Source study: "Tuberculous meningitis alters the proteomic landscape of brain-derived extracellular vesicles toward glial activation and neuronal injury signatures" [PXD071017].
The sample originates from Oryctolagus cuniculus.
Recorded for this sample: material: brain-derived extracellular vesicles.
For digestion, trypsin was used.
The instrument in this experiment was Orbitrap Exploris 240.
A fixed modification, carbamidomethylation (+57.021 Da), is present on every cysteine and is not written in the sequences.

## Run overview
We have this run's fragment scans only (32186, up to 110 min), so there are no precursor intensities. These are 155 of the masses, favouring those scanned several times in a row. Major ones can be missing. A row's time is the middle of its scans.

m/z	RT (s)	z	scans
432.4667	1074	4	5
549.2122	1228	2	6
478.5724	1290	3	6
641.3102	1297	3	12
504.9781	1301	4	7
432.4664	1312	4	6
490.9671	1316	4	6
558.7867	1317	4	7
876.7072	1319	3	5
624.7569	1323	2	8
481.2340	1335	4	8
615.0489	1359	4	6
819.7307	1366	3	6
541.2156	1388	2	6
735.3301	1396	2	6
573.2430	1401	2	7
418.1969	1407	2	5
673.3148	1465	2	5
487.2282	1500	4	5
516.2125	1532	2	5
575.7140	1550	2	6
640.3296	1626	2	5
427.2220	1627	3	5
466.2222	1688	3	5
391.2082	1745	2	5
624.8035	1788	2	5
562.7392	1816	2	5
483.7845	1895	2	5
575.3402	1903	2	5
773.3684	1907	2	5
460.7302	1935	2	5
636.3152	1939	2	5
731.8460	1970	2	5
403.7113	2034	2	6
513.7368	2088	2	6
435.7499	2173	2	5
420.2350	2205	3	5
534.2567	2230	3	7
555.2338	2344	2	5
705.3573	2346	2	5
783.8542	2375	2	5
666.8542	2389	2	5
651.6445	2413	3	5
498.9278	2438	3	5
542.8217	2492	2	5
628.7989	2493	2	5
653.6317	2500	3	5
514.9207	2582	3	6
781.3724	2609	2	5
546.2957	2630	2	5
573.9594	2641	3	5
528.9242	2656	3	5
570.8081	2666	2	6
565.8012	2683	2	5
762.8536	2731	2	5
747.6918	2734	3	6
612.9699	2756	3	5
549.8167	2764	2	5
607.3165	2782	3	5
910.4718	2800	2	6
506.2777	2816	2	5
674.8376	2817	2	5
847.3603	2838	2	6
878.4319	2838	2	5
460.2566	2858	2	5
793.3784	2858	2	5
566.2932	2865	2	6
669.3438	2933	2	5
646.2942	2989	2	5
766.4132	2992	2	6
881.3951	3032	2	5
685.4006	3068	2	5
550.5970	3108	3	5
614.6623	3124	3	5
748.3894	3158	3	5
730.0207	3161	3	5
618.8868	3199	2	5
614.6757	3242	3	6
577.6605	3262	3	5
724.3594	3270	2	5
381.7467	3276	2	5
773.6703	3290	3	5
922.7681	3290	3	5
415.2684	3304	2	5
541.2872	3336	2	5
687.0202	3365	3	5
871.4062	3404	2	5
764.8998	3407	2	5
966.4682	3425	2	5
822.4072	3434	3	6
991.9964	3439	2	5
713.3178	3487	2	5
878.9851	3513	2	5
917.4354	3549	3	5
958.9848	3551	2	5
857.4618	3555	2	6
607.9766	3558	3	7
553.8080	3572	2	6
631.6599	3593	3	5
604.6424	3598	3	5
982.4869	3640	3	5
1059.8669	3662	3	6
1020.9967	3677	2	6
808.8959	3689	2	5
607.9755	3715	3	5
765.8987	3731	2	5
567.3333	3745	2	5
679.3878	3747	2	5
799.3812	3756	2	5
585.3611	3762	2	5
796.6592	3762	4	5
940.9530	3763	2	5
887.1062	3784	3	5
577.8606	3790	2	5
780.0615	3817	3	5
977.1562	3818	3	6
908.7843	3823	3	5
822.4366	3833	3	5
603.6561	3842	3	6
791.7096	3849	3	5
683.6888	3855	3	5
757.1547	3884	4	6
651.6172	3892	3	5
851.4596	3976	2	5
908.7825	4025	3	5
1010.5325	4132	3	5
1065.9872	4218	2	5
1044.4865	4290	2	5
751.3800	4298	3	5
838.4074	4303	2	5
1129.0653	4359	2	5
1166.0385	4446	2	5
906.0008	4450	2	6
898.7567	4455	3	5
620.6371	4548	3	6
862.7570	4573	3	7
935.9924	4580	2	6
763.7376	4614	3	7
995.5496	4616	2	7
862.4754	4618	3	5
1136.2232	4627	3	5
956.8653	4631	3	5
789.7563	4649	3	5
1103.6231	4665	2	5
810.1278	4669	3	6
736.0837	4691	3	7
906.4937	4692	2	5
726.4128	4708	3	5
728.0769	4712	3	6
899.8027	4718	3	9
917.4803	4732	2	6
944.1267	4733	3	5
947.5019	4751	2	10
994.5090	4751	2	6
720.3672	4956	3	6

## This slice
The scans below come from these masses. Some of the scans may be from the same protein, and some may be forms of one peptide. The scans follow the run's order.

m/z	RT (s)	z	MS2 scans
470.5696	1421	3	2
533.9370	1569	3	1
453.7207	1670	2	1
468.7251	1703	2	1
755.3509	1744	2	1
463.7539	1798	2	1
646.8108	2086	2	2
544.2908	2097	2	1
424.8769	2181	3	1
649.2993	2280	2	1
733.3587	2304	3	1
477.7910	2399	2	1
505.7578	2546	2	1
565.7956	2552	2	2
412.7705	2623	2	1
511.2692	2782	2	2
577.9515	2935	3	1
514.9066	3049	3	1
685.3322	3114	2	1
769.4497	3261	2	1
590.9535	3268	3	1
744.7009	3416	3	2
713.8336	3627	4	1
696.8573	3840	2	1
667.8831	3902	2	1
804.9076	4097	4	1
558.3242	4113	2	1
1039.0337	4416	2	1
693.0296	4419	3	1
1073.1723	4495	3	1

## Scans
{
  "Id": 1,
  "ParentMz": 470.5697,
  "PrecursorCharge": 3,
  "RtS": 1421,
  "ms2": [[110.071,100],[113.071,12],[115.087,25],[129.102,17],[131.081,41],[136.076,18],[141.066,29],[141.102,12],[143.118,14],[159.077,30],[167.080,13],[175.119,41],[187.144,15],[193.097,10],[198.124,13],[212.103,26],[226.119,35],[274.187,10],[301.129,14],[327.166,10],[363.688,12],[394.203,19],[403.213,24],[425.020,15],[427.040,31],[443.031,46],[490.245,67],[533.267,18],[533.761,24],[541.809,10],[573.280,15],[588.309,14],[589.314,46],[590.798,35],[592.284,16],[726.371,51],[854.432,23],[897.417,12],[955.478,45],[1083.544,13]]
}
Assigned peaks:
y1 175.119
y3 403.213
y4 490.245
y5 589.314
y6 726.371
y6(2+) 363.688
y7 854.432
y8 955.478
y9 1083.544
y10(2+) 590.798
y10(3+) 394.203
b2 159.077
b4 327.166
y9-H2O(2+) 533.267
y9-NH3(2+) 533.761
b2-H2O 141.066
b3-H2O 212.103
a2 131.081
internal PQ-CO 198.124
internal PQ 226.119
internal PQTQH 592.284
H immonium 110.071
Proposed sequence: ASAPQTQHVSPMR
Confidence: 0.99

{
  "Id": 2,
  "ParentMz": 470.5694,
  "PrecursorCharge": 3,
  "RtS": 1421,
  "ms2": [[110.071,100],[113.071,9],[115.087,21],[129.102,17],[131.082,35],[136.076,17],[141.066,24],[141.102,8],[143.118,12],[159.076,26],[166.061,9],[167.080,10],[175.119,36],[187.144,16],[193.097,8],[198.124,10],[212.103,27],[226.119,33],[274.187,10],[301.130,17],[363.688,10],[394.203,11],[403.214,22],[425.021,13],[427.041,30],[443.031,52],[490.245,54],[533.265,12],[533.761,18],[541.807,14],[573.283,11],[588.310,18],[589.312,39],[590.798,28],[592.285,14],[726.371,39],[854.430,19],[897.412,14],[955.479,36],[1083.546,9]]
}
The same precursor as scan 1 and at about the same time. The peaks in common include that scan's y5, y6, y6(2+), y7, y8, y9, y10(2+) and y10(3+).
Assigned peaks:
y1 175.119
y3 403.214
y4 490.245
y5 589.312
y6 726.371
y6(2+) 363.688
y7 854.430
y8 955.479
y9 1083.546
y10(2+) 590.798
y10(3+) 394.203
b2 159.076
y9-H2O(2+) 533.265
y9-NH3(2+) 533.761
b2-H2O 141.066
b3-H2O 212.103
a2 131.082
internal PQ-CO 198.124
internal PQ 226.119
internal PQTQH 592.285
H immonium 110.071
Proposed sequence: ASAPQTQHVSPMR
Confidence: 0.99

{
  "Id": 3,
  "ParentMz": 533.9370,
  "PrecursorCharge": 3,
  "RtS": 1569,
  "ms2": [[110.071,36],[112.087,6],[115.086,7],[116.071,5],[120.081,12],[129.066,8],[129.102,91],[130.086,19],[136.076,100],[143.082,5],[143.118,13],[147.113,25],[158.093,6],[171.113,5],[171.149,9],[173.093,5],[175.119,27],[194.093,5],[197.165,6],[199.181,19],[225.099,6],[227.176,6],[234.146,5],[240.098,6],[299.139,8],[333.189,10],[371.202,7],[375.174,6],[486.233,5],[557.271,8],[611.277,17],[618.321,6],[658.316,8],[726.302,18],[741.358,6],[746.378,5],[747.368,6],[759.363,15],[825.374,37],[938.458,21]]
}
Assigned peaks:
y1 147.113
y2 234.146
y3 371.202
y4 486.233
y5 557.271
y6 658.316
y7 759.363
b2 227.176
y1-H2O 129.102
y1-NH3 130.086
y7-H2O 741.358
a2 199.181
H immonium 110.071
Proposed sequence: LLEQGGSGVTTADHSK
Confidence: 0.99
Likely co-fragmented peptide: KLVDYDSAR [z=2] - y1 175.119, y3 333.189, y5 611.277, y6 726.302, y7 825.374, y8 938.458

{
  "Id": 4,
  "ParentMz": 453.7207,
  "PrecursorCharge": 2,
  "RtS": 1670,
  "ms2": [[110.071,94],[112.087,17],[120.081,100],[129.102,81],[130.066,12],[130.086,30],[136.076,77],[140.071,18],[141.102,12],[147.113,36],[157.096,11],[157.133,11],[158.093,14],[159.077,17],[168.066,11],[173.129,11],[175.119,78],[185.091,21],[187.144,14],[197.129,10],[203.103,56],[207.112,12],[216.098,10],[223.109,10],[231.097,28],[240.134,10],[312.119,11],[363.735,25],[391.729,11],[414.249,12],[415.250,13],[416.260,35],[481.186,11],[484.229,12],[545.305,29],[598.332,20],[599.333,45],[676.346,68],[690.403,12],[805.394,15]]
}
Assigned peaks:
y1 175.119
y4 416.260
y5 545.305
y6 676.346
y7 805.394
b2 231.097
y1-NH3 158.093
a2 203.103
R-NH3 immonium 112.087
Proposed sequence: TEMEAGLR
Confidence: 0.99

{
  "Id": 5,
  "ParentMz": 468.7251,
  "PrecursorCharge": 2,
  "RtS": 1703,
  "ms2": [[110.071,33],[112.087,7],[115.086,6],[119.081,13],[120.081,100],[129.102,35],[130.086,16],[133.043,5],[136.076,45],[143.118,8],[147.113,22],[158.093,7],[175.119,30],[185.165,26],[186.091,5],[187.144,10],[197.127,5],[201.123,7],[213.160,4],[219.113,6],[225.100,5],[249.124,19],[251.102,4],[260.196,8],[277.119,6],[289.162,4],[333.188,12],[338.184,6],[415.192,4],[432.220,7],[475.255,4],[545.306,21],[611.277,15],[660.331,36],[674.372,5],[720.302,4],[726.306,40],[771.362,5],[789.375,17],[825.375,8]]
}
Assigned peaks:
y1 175.119
y3 432.220
y4 545.306
y5 660.331
y6 789.375
b2 277.119
y1-NH3 158.093
y3-NH3 415.192
y6-H2O 771.362
a2 249.124
R-NH3 immonium 112.087
F immonium 120.081
Proposed sequence: FEDIQER
Confidence: 0.99

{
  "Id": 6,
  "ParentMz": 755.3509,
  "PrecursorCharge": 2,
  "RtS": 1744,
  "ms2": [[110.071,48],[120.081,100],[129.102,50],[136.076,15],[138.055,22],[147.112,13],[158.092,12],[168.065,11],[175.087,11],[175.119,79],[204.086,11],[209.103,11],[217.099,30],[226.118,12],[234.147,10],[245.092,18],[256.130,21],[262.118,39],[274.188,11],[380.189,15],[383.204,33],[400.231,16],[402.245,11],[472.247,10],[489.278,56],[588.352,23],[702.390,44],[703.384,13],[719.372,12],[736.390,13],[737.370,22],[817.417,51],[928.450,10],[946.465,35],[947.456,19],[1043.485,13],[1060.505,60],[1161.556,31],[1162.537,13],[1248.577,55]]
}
Assigned peaks:
y1 175.119
y2 274.188
y3 402.245
y4 489.278
y5 588.352
y6 702.390
y7 817.417
y8 946.465
y9 1060.505
y10 1161.556
y11 1248.577
b2 262.118
y1-NH3 158.092
y4-NH3 472.247
y8-H2O 928.450
y9-NH3 1043.485
b2-NH3 245.092
F immonium 120.081
Proposed sequence: FNSTNEDNVSQVR
Confidence: 0.99

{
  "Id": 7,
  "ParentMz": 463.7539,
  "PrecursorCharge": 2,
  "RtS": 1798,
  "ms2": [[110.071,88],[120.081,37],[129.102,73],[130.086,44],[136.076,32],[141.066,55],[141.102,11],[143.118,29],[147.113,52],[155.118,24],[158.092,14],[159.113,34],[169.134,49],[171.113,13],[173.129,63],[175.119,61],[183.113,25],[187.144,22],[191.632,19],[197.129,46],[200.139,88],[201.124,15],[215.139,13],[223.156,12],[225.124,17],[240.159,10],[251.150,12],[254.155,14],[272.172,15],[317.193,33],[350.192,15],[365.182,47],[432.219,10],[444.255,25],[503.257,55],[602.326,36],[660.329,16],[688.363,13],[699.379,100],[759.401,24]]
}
Assigned peaks:
y1 175.119
y3 317.193
y4 432.219
y5 503.257
y6 602.326
y7 699.379
y7(2+) 350.192
y1-NH3 158.092
a2 200.139
Proposed sequence: NLPVADAAR
Confidence: 0.99

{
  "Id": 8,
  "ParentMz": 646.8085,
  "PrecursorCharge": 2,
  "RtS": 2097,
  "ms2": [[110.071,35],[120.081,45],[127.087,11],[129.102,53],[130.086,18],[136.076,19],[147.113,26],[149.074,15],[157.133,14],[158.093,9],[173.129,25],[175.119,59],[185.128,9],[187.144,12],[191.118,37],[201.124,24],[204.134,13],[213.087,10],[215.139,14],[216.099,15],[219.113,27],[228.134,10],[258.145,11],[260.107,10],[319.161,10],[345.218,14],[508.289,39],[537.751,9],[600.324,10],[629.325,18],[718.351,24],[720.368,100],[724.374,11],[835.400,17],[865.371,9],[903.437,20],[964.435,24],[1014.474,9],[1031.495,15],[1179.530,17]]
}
Assigned peaks:
y1 175.119
y4 508.289
y6 720.368
y7 835.400
y8 964.435
y10 1179.530
b2 201.124
y1-NH3 158.093
y9-H2O(2+) 537.751
a2 173.129
internal DP 213.087
internal SQ 216.099
Y immonium 136.076
Proposed sequence: ISQEDPDYGIR
Confidence: 0.99

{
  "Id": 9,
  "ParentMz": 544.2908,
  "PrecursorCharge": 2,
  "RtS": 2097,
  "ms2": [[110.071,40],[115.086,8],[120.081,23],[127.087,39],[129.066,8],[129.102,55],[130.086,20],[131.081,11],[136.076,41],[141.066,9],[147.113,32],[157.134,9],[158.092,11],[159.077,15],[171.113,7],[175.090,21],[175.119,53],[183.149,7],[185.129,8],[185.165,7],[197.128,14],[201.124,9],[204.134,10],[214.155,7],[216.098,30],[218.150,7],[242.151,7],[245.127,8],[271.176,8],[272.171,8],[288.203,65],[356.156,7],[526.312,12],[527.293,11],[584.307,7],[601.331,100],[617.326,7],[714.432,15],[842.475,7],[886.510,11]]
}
Assigned peaks:
y1 175.119
y2 288.203
y5 601.331
y7 842.475
b2 159.077
b6 584.307
y1-NH3 158.092
y2-NH3 271.176
b2-H2O 141.066
b4-H2O 356.156
a2 131.081
Proposed sequence: GTSQIPTDLR
Confidence: 0.99

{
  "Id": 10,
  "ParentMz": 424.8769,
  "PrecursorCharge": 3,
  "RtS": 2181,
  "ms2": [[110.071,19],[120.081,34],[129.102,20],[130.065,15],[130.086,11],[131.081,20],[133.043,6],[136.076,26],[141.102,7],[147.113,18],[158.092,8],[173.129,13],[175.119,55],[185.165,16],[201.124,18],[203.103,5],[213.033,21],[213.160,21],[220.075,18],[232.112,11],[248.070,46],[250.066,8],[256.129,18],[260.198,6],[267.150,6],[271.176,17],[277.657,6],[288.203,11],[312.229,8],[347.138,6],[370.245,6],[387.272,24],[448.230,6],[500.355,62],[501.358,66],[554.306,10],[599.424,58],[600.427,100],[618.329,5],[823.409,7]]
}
Assigned peaks:
y1 175.119
y6 823.409
y1-NH3 158.092
H immonium 110.071
F immonium 120.081
C(cam) immonium 133.043
Proposed sequence: AGSPHLECFVR
Confidence: 0.50
Runners-up: PGTIHGDFCIR (confidence 0.10)
The fragments do not clearly separate these candidates.
Likely co-fragmented peptide: SCVIVIR [z=2] - b2 248.070, y2 288.203, b3 347.138, y3 387.272, y4 500.355, y5 599.424

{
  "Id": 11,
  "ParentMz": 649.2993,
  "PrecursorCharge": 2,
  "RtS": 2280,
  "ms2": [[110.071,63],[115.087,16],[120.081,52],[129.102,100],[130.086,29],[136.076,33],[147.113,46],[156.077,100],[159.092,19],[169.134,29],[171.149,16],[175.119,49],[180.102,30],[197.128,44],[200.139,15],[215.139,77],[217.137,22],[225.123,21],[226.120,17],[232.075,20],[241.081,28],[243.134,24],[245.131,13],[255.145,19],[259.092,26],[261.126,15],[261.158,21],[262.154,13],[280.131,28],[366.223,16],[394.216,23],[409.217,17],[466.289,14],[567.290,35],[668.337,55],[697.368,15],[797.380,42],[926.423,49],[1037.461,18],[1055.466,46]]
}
Assigned peaks:
y1 175.119
y2 262.154
y3 409.217
y5 567.290
y6 668.337
y7 797.380
y8 926.423
y9 1055.466
b2 243.134
y9-H2O 1037.461
b2-H2O 225.123
a2 215.139
F immonium 120.081
Proposed sequence: ELEEETSAFSR
Confidence: 0.99

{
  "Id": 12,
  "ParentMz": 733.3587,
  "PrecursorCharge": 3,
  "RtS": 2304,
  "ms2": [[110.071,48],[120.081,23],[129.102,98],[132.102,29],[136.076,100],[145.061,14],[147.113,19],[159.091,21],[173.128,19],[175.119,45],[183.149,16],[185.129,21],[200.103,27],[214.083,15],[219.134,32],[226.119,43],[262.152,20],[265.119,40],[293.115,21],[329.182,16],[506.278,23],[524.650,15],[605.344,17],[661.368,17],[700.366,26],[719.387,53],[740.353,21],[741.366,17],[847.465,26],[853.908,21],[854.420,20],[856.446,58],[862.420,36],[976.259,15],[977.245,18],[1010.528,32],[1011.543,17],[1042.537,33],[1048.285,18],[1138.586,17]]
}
Assigned peaks: none made
Proposed sequence: unknown

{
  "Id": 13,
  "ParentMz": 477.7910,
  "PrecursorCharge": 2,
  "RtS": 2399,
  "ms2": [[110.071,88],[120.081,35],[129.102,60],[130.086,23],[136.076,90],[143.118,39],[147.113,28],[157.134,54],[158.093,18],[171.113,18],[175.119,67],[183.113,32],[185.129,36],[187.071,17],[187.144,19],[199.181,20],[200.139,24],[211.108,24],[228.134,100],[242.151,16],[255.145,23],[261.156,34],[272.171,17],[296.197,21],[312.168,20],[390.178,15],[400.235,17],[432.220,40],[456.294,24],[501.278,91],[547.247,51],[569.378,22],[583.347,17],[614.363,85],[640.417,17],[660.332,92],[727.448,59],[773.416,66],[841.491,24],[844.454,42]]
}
Assigned peaks:
y1 175.119
y2 272.171
y4 400.235
y5 501.278
y6 614.363
y7 727.448
y8 841.491
b2 228.134
y1-NH3 158.093
y2-NH3 255.145
y3-NH3 312.168
b2-NH3 211.108
a2 200.139
Proposed sequence: LNIITAGPR
Confidence: 0.99

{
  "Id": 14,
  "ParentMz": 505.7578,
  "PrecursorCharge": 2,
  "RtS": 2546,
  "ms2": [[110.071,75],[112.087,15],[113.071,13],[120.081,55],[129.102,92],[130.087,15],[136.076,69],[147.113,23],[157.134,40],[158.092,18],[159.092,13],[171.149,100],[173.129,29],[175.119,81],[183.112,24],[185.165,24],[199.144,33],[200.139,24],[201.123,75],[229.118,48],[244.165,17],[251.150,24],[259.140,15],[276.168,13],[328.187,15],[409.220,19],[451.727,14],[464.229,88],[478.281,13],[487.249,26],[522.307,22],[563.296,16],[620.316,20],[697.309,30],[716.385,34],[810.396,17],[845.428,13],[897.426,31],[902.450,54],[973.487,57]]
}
Assigned peaks:
y1 175.119
y5 697.309
y6 810.396
y7 897.426
b2 201.123
y1-NH3 158.092
b2-H2O 183.112
a2 173.129
R-NH3 immonium 112.087
F immonium 120.081
Proposed sequence: ISINTFCR
Confidence: 0.99

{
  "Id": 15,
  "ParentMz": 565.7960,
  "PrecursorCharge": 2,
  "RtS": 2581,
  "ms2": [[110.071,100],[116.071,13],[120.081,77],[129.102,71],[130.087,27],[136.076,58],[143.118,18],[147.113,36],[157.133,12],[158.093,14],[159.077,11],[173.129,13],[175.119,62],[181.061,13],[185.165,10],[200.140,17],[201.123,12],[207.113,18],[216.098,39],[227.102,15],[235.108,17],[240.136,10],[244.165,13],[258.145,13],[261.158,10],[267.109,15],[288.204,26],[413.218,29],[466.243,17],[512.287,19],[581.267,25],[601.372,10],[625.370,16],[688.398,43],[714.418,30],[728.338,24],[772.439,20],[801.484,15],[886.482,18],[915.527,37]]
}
Assigned peaks:
y1 147.113
y3 413.218
y4 512.287
y5 625.370
y6 772.439
y7 886.482
y1-H2O 129.102
y1-NH3 130.087
y2-H2O 258.145
b2-H2O 227.102
a1 116.071
H immonium 110.071
F immonium 120.081
Proposed sequence: [Acetyl]-TTNFLVHEK
Confidence: 0.99

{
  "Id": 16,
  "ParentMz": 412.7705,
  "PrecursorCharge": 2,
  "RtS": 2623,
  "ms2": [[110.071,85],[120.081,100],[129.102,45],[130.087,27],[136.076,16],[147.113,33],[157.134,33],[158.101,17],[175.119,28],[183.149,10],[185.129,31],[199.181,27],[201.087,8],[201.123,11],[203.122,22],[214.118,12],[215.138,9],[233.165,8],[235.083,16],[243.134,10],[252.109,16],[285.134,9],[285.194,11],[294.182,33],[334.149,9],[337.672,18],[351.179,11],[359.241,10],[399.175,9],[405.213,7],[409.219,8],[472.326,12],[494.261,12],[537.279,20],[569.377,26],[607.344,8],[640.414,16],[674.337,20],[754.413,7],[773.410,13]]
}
Assigned peaks:
y1 175.119
y3 359.241
y4 472.326
y5 569.377
y5(2+) 285.194
y6 640.414
b2 185.129
a2 157.134
Proposed sequence: ALAPLLAR
Confidence: 0.99

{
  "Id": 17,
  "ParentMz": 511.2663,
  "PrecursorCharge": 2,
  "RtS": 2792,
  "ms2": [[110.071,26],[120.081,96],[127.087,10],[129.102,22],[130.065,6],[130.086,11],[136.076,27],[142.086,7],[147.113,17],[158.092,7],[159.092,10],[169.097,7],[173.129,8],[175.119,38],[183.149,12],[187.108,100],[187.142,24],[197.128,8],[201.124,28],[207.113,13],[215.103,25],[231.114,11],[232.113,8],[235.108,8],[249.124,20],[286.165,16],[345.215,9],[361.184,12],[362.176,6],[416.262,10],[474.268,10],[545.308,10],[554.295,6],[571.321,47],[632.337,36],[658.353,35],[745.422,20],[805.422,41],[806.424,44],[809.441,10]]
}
Assigned peaks:
y1 175.119
y3 416.262
y4 545.308
y5 632.337
y6 745.422
y1-NH3 158.092
a2 249.124
F immonium 120.081
Proposed sequence: EFLSELQR
Confidence: 0.90
Likely co-fragmented peptide: DVFSPIGER [z=2] - b2 215.103, y3 361.184, y4 474.268, y5 571.321, y6 658.353, y7 805.422

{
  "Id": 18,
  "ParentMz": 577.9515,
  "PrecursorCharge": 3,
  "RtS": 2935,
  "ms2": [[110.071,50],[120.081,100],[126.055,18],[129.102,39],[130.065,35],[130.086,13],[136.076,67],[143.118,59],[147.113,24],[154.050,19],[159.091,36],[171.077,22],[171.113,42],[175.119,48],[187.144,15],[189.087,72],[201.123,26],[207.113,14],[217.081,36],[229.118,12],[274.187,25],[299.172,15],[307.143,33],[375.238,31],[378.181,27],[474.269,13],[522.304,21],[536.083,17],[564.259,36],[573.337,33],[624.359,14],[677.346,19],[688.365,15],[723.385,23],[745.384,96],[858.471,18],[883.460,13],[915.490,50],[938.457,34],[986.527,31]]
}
Assigned peaks:
y1 175.119
y6 624.359
y8 883.460
b2 229.118
a2 201.123
H immonium 110.071
Y immonium 136.076
Proposed sequence: VETIGDAYCVAAGLHR
Confidence: 0.90
Likely co-fragmented peptide: SEGGFIWACK [z=2] - y1 147.113, b2 217.081, y2 307.143, y3 378.181, y4 564.259, y5 677.346, y8 938.457

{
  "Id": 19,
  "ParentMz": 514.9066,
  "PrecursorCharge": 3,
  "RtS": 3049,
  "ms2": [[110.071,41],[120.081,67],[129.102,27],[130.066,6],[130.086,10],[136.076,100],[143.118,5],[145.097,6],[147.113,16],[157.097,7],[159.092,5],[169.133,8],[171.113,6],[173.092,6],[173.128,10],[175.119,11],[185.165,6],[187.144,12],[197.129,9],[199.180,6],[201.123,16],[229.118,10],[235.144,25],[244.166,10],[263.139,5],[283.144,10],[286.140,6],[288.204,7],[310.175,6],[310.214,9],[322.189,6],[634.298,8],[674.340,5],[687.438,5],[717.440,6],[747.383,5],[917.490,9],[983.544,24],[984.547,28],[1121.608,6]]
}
Assigned peaks:
y1 147.113
y2 310.175
y1-H2O 129.102
y1-NH3 130.086
internal LD-CO 201.123
internal LD 229.118
H immonium 110.071
F immonium 120.081
Y immonium 136.076
Proposed sequence: FDHQCGFLDIYK
Confidence: 0.60

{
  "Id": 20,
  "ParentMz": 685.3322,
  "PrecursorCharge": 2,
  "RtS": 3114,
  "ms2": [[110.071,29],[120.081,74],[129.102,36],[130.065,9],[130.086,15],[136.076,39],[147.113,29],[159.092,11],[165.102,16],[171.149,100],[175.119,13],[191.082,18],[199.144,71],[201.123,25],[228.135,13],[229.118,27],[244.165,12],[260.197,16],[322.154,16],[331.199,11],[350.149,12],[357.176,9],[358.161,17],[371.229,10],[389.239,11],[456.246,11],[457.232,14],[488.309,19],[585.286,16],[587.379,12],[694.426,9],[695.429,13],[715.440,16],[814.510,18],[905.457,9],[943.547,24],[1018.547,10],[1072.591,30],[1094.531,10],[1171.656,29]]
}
Assigned peaks:
y1 147.113
y2 244.165
y3 331.199
y9 1094.531
y1-H2O 129.102
y1-NH3 130.086
F immonium 120.081
Proposed sequence: FQDCFEIVSPK
Confidence: 0.75
Runners-up: QFGIDGESFELK (confidence 0.10)
The fragments do not clearly separate these candidates.
Likely co-fragmented peptide: VVVEEVQVVELK [z=2] - b2 199.144, y2 260.197, y3 389.239, y4 488.309, y5 587.379, y6 715.440, y8 943.547, y9 1072.591, y10 1171.656

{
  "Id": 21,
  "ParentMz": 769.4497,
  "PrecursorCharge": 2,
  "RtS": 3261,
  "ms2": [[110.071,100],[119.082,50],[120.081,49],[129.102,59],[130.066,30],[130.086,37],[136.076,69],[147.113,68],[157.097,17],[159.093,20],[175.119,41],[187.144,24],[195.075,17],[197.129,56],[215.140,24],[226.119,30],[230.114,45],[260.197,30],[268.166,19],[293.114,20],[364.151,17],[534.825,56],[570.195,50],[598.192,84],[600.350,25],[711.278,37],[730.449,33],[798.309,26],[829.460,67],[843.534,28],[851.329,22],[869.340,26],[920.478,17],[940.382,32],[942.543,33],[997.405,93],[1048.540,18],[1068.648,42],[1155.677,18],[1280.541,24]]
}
Assigned peaks:
y1 147.113
y2 260.197
y6 730.449
y7 843.534
y9 1068.648
y9(2+) 534.825
y10 1155.677
b2 215.140
y1-H2O 129.102
y1-NH3 130.086
b2-H2O 197.129
b3-H2O 268.166
a2 187.144
Proposed sequence: LTAPSPQIIQQTLK
Confidence: 0.99

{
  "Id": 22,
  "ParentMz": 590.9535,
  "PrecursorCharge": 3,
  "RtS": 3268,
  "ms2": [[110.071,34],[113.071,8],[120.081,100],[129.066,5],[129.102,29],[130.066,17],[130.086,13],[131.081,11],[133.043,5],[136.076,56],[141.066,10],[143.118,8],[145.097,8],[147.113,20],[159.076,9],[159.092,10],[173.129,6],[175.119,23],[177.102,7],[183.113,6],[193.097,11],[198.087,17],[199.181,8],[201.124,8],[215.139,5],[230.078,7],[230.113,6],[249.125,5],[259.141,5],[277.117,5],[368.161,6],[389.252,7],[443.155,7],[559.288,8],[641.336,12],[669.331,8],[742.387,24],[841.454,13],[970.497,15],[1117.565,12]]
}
Assigned peaks:
y1 175.119
y3 389.252
y5 641.336
y6 742.387
y7 841.454
y8 970.497
y9 1117.565
y9(2+) 559.288
y11(2+) 669.331
b2 159.076
y2-NH3 259.141
b2-H2O 141.066
b3-H2O 198.087
a2 131.081
internal GA 129.066
internal VT-CO 173.129
internal VT-H2O 183.113
internal VT 201.124
internal IT 215.139
internal TGA 230.113
internal FE-CO 249.125
internal FE 277.117
internal FGY 368.161
H immonium 110.071
F immonium 120.081
Y immonium 136.076
Proposed sequence: GTGAFGYFEVTHDITR
Confidence: 0.99

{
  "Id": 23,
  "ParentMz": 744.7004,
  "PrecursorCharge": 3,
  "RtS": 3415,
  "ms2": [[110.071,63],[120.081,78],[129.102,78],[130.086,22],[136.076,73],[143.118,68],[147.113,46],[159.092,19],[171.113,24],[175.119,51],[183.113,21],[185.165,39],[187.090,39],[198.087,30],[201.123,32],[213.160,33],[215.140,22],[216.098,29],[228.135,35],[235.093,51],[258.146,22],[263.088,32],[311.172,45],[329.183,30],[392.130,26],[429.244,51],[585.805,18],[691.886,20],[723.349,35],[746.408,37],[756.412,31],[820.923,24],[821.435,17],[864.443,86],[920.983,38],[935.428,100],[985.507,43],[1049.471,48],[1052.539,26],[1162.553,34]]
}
Assigned peaks:
y1 175.119
y7(2+) 429.244
y10(2+) 585.805
y12(2+) 691.886
y13(2+) 756.412
y14(2+) 820.923
y15(2+) 864.443
y16(2+) 920.983
y17(2+) 985.507
b2 263.088
b3 392.130
y9-NH3 1052.539
a2 235.093
Proposed sequence: MMELSEEVLTPDGRPIQMR
Confidence: 0.99

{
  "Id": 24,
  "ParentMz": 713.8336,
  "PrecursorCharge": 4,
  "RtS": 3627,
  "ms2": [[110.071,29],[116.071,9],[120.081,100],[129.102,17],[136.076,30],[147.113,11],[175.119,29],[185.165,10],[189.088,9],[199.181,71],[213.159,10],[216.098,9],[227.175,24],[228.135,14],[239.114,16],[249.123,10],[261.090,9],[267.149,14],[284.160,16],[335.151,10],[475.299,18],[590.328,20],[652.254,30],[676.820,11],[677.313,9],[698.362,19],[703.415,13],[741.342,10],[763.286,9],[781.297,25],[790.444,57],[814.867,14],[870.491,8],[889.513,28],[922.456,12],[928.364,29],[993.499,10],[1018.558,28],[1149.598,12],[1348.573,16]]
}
Assigned peaks:
y1 175.119
y6 698.362
y8 922.456
y9 993.499
y12(2+) 676.820
y13(2+) 741.342
y14(2+) 814.867
b2 189.088
b3-H2O 284.160
H immonium 110.071
F immonium 120.081
Proposed sequence: STLMNTLFNTTFETEEASHHEASVR
Confidence: 0.90
Likely co-fragmented peptide: LILNYSPRDEEDEMMEVSLDATKR [z=4] - b2 227.175, y4 475.299, y5 590.328, y6 703.415, y7 790.444, y8 889.513, y9 1018.558, y10 1149.598

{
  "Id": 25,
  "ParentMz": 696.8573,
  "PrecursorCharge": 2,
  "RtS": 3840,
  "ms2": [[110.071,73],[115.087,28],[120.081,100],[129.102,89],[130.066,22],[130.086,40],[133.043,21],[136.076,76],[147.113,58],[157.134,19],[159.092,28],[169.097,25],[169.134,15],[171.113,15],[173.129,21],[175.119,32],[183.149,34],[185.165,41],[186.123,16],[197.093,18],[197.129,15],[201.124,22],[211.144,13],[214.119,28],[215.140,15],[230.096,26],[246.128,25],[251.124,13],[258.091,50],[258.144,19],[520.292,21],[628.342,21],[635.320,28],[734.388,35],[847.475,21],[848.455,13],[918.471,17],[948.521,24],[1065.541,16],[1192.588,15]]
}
Assigned peaks:
y1 175.119
y4 520.292
y5 635.320
y6 734.388
y7 847.475
y8 948.521
y10 1192.588
b2 201.124
a2 173.129
Proposed sequence: LSDETLVDIMTR
Confidence: 0.99

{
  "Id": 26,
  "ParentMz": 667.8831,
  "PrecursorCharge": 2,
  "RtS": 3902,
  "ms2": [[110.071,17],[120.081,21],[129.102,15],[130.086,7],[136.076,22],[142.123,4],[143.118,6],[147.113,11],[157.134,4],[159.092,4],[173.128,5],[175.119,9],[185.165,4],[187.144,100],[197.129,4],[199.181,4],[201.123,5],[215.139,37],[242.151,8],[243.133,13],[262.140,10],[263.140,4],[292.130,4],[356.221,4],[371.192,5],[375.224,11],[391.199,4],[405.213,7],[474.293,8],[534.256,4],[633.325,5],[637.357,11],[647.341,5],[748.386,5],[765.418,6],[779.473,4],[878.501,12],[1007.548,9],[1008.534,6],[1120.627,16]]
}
Assigned peaks:
y1 147.113
y2 262.140
y3 375.224
y4 474.293
y5 637.357
y6 765.418
y7 878.501
y8 1007.548
y9 1120.627
b2 215.139
y1-H2O 129.102
y1-NH3 130.086
y6-NH3 748.386
b2-H2O 197.129
a2 187.144
internal LQ 242.151
internal LE 243.133
internal YV 263.140
internal QY 292.130
internal ILE 356.221
internal ELQ 371.192
internal QYV 391.199
internal LQY 405.213
internal ELQY 534.256
Y immonium 136.076
Proposed sequence: TILELQYVLDK
Confidence: 0.99

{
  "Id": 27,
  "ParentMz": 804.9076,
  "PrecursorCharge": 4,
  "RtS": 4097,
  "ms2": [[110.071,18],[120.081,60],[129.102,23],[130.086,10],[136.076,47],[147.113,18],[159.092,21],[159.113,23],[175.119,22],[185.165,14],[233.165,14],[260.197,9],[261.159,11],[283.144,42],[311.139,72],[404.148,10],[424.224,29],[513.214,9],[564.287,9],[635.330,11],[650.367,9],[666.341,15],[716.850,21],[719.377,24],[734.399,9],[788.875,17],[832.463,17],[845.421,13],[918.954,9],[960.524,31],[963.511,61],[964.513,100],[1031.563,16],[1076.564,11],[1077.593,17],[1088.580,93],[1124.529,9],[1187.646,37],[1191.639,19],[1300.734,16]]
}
Assigned peaks:
y1 175.119
y12(2+) 716.850
y14(2+) 788.875
y15(2+) 845.421
y16(2+) 918.954
b6 666.341
H immonium 110.071
F immonium 120.081
Proposed sequence: GQMIHVPESSSILFLGSPCVDKLDELMGR selected as M+1
Confidence: 0.60

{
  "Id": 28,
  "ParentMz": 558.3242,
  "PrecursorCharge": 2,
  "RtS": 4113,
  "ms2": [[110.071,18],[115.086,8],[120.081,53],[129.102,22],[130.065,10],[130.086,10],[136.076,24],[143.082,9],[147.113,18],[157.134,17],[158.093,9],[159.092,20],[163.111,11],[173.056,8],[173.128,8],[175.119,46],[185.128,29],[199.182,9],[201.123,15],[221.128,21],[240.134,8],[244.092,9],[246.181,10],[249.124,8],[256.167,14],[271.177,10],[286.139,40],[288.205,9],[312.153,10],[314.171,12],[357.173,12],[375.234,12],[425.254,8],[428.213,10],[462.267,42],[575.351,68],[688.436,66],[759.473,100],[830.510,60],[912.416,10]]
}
Assigned peaks:
y1 175.119
y2 288.205
y3 375.234
y4 462.267
y5 575.351
y6 688.436
y7 759.473
y8 830.510
b2 173.056
b3 286.139
b4 357.173
b5 428.213
y1-NH3 158.093
y2-NH3 271.177
internal AA-CO 115.086
internal AA 143.082
internal LA-CO 157.134
internal LS-CO 173.128
internal LA 185.128
internal LS 201.123
internal LAA 256.167
Proposed sequence: GDLAALLSSLR
Confidence: 0.99

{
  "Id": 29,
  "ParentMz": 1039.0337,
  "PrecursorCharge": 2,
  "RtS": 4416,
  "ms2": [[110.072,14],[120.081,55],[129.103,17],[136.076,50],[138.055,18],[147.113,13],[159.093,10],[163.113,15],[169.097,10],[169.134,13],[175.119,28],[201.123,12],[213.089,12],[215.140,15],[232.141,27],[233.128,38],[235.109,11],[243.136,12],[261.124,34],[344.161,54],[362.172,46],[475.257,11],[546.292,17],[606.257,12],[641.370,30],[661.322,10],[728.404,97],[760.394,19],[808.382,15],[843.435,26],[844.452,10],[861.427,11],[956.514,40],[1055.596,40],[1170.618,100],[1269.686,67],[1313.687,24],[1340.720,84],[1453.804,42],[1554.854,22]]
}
Assigned peaks:
y1 175.119
y2 232.141
y6 641.370
y7 728.404
y8 843.435
y9 956.514
y10 1055.596
y11 1170.618
y12 1269.686
y13 1340.720
y14 1453.804
y15 1554.854
b7 808.382
b5-H2O 606.257
a2 235.109
internal DP 213.089
internal TL 215.140
internal PY-CO 233.128
internal PY 261.124
internal PYT-H2O 344.161
internal PYT 362.172
internal PYTL 475.257
internal PYTLA 546.292
F immonium 120.081
Y immonium 136.076
Proposed sequence: FDPYTLAVDVLDSPQAIGR
Confidence: 0.99

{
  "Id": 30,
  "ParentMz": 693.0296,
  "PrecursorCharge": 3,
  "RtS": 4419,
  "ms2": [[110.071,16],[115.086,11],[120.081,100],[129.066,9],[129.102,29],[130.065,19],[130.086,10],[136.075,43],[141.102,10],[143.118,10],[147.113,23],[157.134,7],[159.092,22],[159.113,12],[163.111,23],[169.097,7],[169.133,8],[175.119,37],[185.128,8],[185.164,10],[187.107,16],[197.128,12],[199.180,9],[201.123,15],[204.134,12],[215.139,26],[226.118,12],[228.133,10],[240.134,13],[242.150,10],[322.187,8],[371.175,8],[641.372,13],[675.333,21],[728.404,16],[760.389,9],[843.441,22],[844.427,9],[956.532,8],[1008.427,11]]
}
Same neutral mass as scan 29, in a different charge state and at about the same time. Recurring here: scan 29's y1, y6 and y7.
Assigned peaks:
y1 175.119
y6 641.372
y7 728.404
internal AIG 242.150
F immonium 120.081
Y immonium 136.075
Proposed sequence: FDPYTLAVDVLDSPQAIGR
Confidence: 0.90

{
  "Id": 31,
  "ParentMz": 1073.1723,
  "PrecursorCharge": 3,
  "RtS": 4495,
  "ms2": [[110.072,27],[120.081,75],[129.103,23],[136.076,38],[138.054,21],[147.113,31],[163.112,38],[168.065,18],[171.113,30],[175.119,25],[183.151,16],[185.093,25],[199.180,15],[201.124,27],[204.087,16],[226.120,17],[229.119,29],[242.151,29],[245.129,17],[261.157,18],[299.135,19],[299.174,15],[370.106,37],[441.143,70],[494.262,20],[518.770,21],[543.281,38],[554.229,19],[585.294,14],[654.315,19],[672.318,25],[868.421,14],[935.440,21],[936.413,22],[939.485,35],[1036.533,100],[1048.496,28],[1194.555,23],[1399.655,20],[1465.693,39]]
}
Assigned peaks:
y1 147.113
y5 543.281
y6 672.318
y9 939.485
y10 1036.533
y10(2+) 518.770
y14 1465.693
b8 936.413
y1-H2O 129.103
y6-H2O 654.315
internal PSN 299.135
internal PPGIE 494.262
F immonium 120.081
Y immonium 136.076
Proposed sequence: NPVN[Deamidated]YFAEIEQLAFDPSNMPPGIEPSPDK
Confidence: 0.40
Runners-up: N[Deamidated]PVNYFAEIEQLAFDPSNMPPGIEPSPDK (confidence 0.20); NPVNYFAEIEQLAFDPSNMPPGIEPSPDK selected as M+1 (confidence 0.15); NPVNYFAEIEQ[Deamidated]LAFDPSNMPPGIEPSPDK (confidence 0.15)
A deamidated peptide is hard to tell from a heavier isotope of the unmodified one.

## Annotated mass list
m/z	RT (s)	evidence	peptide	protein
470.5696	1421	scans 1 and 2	ASAPQTQHVSPMR	EEF1D
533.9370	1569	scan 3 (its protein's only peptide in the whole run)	LLEQGGSGVTTADHSK	TRIP11 (rests on one peptide)
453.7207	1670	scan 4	TEMEAGLR	HK1
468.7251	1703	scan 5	FEDIQER	GUCY1A2
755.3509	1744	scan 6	FNSTNEDNVSQVR	CAT
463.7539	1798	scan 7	NLPVADAAR	CAT
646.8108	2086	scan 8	ISQEDPDYGIR	CAT
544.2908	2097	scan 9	GTSQIPTDLR	GUCY1A2
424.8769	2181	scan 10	AGSPHLECFVR (only a guess)	Tyrosine 3-monooxygenase (B7NZU5), if the peptide is right
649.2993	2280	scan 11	ELEEETSAFSR	SEPT8
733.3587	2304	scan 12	unassigned	-
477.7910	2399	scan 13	LNIITAGPR	CAT
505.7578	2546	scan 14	ISINTFCR	GUCY1A2
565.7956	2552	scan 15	[Acetyl]-TTNFLVHEK	EEF1D
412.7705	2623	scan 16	ALAPLLAR	SPR
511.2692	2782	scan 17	EFLSELQR	SEPT8
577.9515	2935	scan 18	VETIGDAYCVAAGLHR	GUCY1A2
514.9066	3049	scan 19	FDHQCGFLDIYK (uncertain)	GUCY1A2, if the peptide is right
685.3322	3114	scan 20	FQDCFEIVSPK (uncertain)	GUCY1A2, if the peptide is right
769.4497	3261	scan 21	LTAPSPQIIQQTLK	GUCY1A2
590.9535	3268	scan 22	GTGAFGYFEVTHDITR	CAT
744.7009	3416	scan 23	MMELSEEVLTPDGRPIQMR	GUCY1A2
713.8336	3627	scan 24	STLMNTLFNTTFETEEASHHEASVR	SEPT8
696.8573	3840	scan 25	LSDETLVDIMTR	HK1
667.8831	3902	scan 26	TILELQYVLDK	CAPRIN1
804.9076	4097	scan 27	GQMIHVPESSSILFLGSPCVDKLDELMGR selected as M+1 (uncertain)	GUCY1A2, if the peptide is right
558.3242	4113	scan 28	GDLAALLSSLR	Tyrosine 3-monooxygenase (B7NZU5)
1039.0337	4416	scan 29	FDPYTLAVDVLDSPQAIGR	Tyrosine 3-monooxygenase (B7NZU5)
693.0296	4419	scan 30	FDPYTLAVDVLDSPQAIGR	Tyrosine 3-monooxygenase (B7NZU5)
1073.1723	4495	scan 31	NPVN[Deamidated]YFAEIEQLAFDPSNMPPGIEPSPDK (uncertain)	CAT

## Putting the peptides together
- Scans 1, 2 and 15: 2 peptides of Elongation factor 1-delta (EEF1D, P53787). These scans cover residues 2-10 and 124-136 of its 280 residues.
- Scans 4 and 25: 2 peptides of hexokinase (HK1, G1SRI8). These scans cover residues 35-46 and 497-504 of its 921 residues.
- Scans 5, 9, 14, 18, 21 and 23: 6 peptides of Guanylate cyclase soluble subunit alpha-2 (GUCY1A2, G1SLX2). These scans cover residues 52-65, 121-127, 263-280, 520-535 and 551-569 of its 687 residues. Scans 19, 20 and 27 may belong here too.
- Scans 6, 7, 8, 13, 22 and 31: 6 peptides of Catalase (CAT, G1T6W7). These scans cover residues 39-47, 78-93, 244-263, 321-349 and 432-444 of its 527 residues.
- Scans 11, 17 and 24: 3 peptides of Septin (SEPT8, B7NZL4). These scans cover residues 59-83, 333-340 and 391-401 of its 482 residues.
- Scans 28, 29 and 30: 2 peptides of Tyrosine 3-monooxygenase (TH, B7NZU5). These scans cover residues 137-147 and 457-475 of its 495 residues. Scan 10 may belong here too.